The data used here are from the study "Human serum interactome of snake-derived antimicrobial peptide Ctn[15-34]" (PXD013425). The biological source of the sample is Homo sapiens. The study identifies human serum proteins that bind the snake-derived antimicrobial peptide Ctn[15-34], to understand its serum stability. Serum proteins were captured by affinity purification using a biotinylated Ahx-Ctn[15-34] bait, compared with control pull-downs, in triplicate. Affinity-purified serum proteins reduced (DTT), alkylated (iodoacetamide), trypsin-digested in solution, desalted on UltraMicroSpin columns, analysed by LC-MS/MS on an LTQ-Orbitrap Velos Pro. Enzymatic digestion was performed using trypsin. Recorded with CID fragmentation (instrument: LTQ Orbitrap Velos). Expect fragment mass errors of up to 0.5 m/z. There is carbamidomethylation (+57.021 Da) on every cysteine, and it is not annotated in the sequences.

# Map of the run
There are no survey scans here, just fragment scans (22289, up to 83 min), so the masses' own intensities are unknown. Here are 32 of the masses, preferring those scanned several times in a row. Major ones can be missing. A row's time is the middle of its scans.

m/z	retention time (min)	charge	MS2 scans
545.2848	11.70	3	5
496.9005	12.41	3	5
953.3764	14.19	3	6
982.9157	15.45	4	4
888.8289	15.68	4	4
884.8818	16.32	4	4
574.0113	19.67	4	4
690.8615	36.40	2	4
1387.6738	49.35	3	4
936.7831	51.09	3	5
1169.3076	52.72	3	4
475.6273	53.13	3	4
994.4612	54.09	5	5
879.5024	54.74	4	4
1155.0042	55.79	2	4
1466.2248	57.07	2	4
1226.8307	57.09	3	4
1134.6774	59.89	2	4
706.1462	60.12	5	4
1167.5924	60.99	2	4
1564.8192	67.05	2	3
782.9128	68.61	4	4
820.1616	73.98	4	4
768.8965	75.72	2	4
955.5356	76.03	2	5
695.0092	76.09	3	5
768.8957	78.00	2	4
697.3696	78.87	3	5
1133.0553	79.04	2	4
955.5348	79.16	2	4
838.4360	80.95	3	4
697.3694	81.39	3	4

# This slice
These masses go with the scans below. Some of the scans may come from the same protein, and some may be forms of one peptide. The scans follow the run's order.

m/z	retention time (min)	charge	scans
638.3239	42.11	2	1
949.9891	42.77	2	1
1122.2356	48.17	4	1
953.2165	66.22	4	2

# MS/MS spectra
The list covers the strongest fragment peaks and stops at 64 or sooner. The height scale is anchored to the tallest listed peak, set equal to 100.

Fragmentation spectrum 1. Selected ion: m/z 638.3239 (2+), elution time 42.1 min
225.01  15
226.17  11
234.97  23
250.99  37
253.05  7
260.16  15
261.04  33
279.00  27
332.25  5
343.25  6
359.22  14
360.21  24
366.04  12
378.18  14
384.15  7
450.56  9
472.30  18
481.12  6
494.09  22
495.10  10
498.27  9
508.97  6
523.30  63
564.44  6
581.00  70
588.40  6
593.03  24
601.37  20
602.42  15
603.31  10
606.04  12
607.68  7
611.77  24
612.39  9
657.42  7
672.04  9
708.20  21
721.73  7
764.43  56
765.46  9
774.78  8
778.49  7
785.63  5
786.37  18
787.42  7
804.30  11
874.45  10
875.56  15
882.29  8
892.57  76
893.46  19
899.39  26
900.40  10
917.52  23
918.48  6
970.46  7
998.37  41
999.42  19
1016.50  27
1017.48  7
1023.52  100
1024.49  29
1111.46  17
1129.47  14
Peptide candidates:
  MQPDMSLNVIK (prob. 95%)
Source protein: Receptor-interacting serine/threonine-protein kinase 1 (RIPK1, Q13546)
Fragment matches:
y3: 359.22
y7: 804.30
y9 2+: 508.97
b4: 472.30
b8: 917.52
b10: 1129.47
b8-H2O: 899.39
b9-H2O: 998.37
b10-H2O: 1111.46
b2 or y2: 260.16
b7-NH3 or y7-H2O: 786.37
b9 or y9: 1016.50
b8 13C: 918.48
b9-H2O 13C: 999.42

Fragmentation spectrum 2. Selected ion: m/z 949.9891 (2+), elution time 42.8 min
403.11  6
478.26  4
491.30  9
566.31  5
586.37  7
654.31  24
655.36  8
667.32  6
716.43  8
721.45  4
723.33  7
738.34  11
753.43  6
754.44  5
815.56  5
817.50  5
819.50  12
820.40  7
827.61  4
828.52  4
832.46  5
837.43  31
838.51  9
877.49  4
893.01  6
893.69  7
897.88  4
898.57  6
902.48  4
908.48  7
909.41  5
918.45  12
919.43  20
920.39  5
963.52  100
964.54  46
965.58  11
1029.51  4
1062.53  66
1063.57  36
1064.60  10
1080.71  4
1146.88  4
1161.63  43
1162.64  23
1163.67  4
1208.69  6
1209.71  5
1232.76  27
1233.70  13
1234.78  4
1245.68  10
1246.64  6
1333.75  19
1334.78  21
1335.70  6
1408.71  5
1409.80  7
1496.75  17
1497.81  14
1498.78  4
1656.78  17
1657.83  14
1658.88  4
Peptide candidates:
  NKCYTAVVPLVYGGETK (prob. 99%)
Source protein: Immunoglobulin J chain (JCHAIN, P01591)
Fragment matches:
y5: 491.30
y6: 654.31
y7: 753.43
y9: 963.52
y10: 1062.53
y11: 1161.63
y12: 1232.76
y13: 1333.75
y14: 1496.75
y15: 1656.78
y16 2+: 893.01
b3: 403.11
b4: 566.31
b5: 667.32
b6: 738.34
b7: 837.43
b11: 1245.68
b12: 1408.71
b6-NH3: 721.45
b7-H2O: 819.50
b8-H2O: 918.45
b8-NH3: 919.43
a8: 908.48
y6 13C: 655.36
b7 13C: 838.51
b8-NH3 13C: 920.39
y9 13C: 964.54
y10 13C: 1063.57
y11 13C: 1162.64
y12 13C: 1233.70
b11 13C: 1246.64
y14 13C: 1497.81
y15 13C: 1657.83

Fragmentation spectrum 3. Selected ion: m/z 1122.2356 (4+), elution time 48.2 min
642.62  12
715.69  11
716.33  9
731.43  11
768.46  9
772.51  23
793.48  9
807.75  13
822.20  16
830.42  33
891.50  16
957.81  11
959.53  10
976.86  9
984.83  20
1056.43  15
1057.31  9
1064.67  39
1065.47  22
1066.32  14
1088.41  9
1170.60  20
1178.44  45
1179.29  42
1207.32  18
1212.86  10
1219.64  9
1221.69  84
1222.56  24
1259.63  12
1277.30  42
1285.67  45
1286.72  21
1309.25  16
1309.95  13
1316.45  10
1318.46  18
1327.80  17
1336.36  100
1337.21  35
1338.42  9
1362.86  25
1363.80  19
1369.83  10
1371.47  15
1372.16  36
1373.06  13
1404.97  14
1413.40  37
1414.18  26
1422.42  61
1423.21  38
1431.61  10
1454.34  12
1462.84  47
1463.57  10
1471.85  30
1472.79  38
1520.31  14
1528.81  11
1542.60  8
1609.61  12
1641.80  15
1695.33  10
Peptide candidates:
  KCDPTEVELDNQIVTATQSN[Deamidated]ICDEDSATETCYTYDRN[Deamidated]K (prob. 35%)
  KCDPTEVELDN[Deamidated]QIVTATQSNICDEDSATETCYTYDRN[Deamidated]K (prob. 20%)
  KCDPTEVELDNQ[Deamidated]IVTATQSNICDEDSATETCYTYDRN[Deamidated]K (prob. 10%)
  KCDPTEVELDNQIVTATQ[Deamidated]SNICDEDSATETCYTYDRN[Deamidated]K (prob. 5%)
Source protein: Immunoglobulin J chain (JCHAIN, P01591), if the peptide is right
Fragment matches (best match):
y9: 1221.69
y13: 1609.61
y25 2+: 1472.79
y31 3+: 1219.64
b6: 731.43
b7: 830.42
b8: 959.53
b13: 1542.60
b14: 1641.80
b22 2+: 1259.63
y26-H2O 2+: 1520.31

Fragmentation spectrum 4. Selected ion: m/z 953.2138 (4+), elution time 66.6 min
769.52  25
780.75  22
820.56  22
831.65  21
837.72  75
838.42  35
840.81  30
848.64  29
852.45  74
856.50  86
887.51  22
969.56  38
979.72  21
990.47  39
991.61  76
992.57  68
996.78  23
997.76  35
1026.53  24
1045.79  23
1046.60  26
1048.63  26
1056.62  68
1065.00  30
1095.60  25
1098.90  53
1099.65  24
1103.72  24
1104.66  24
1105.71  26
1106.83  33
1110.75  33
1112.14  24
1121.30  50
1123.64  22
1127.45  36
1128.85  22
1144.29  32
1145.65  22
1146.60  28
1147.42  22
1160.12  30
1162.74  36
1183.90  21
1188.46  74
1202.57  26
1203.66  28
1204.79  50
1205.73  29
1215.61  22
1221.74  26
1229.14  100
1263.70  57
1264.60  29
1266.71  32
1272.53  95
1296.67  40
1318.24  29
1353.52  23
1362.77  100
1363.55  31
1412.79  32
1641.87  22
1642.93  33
Peptide candidates:
  FATTFYQ[Deamidated]HLADSKNDNDNIFLSPLSISTAFAMTK (prob. 35%)
  FATTFYQHLADSKN[Deamidated]DNDNIFLSPLSISTAFAMTK (prob. 15%)
  FATTFYQHLADSKNDN[Deamidated]DNIFLSPLSISTAFAMTK (prob. 15%)
  FATTFYQHLADSKNDNDN[Deamidated]IFLSPLSISTAFAMTK (prob. 10%)
Source protein: Antithrombin-III (SERPINC1, P01008), if the peptide is right
Fragment matches (best match):
y7: 769.52
y8: 856.50
y9: 969.56
y10: 1056.62
y12: 1266.71
b11: 1296.67
b19 2+: 1098.90
b21 2+: 1229.14
b22 2+: 1272.53
b32 3+: 1188.46

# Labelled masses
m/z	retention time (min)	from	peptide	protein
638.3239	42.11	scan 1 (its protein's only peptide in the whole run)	MQPDMSLNVIK	RIPK1 (rests on one peptide)
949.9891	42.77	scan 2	NKCYTAVVPLVYGGETK	JCHAIN
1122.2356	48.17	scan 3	KCDPTEVELDNQIVTATQSN[Deamidated]ICDEDSATETCYTYDRN[Deamidated]K (only a guess)	JCHAIN, if the peptide is right
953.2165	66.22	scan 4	FATTFYQ[Deamidated]HLADSKNDNDNIFLSPLSISTAFAMTK (only a guess)	SERPINC1, if the peptide is right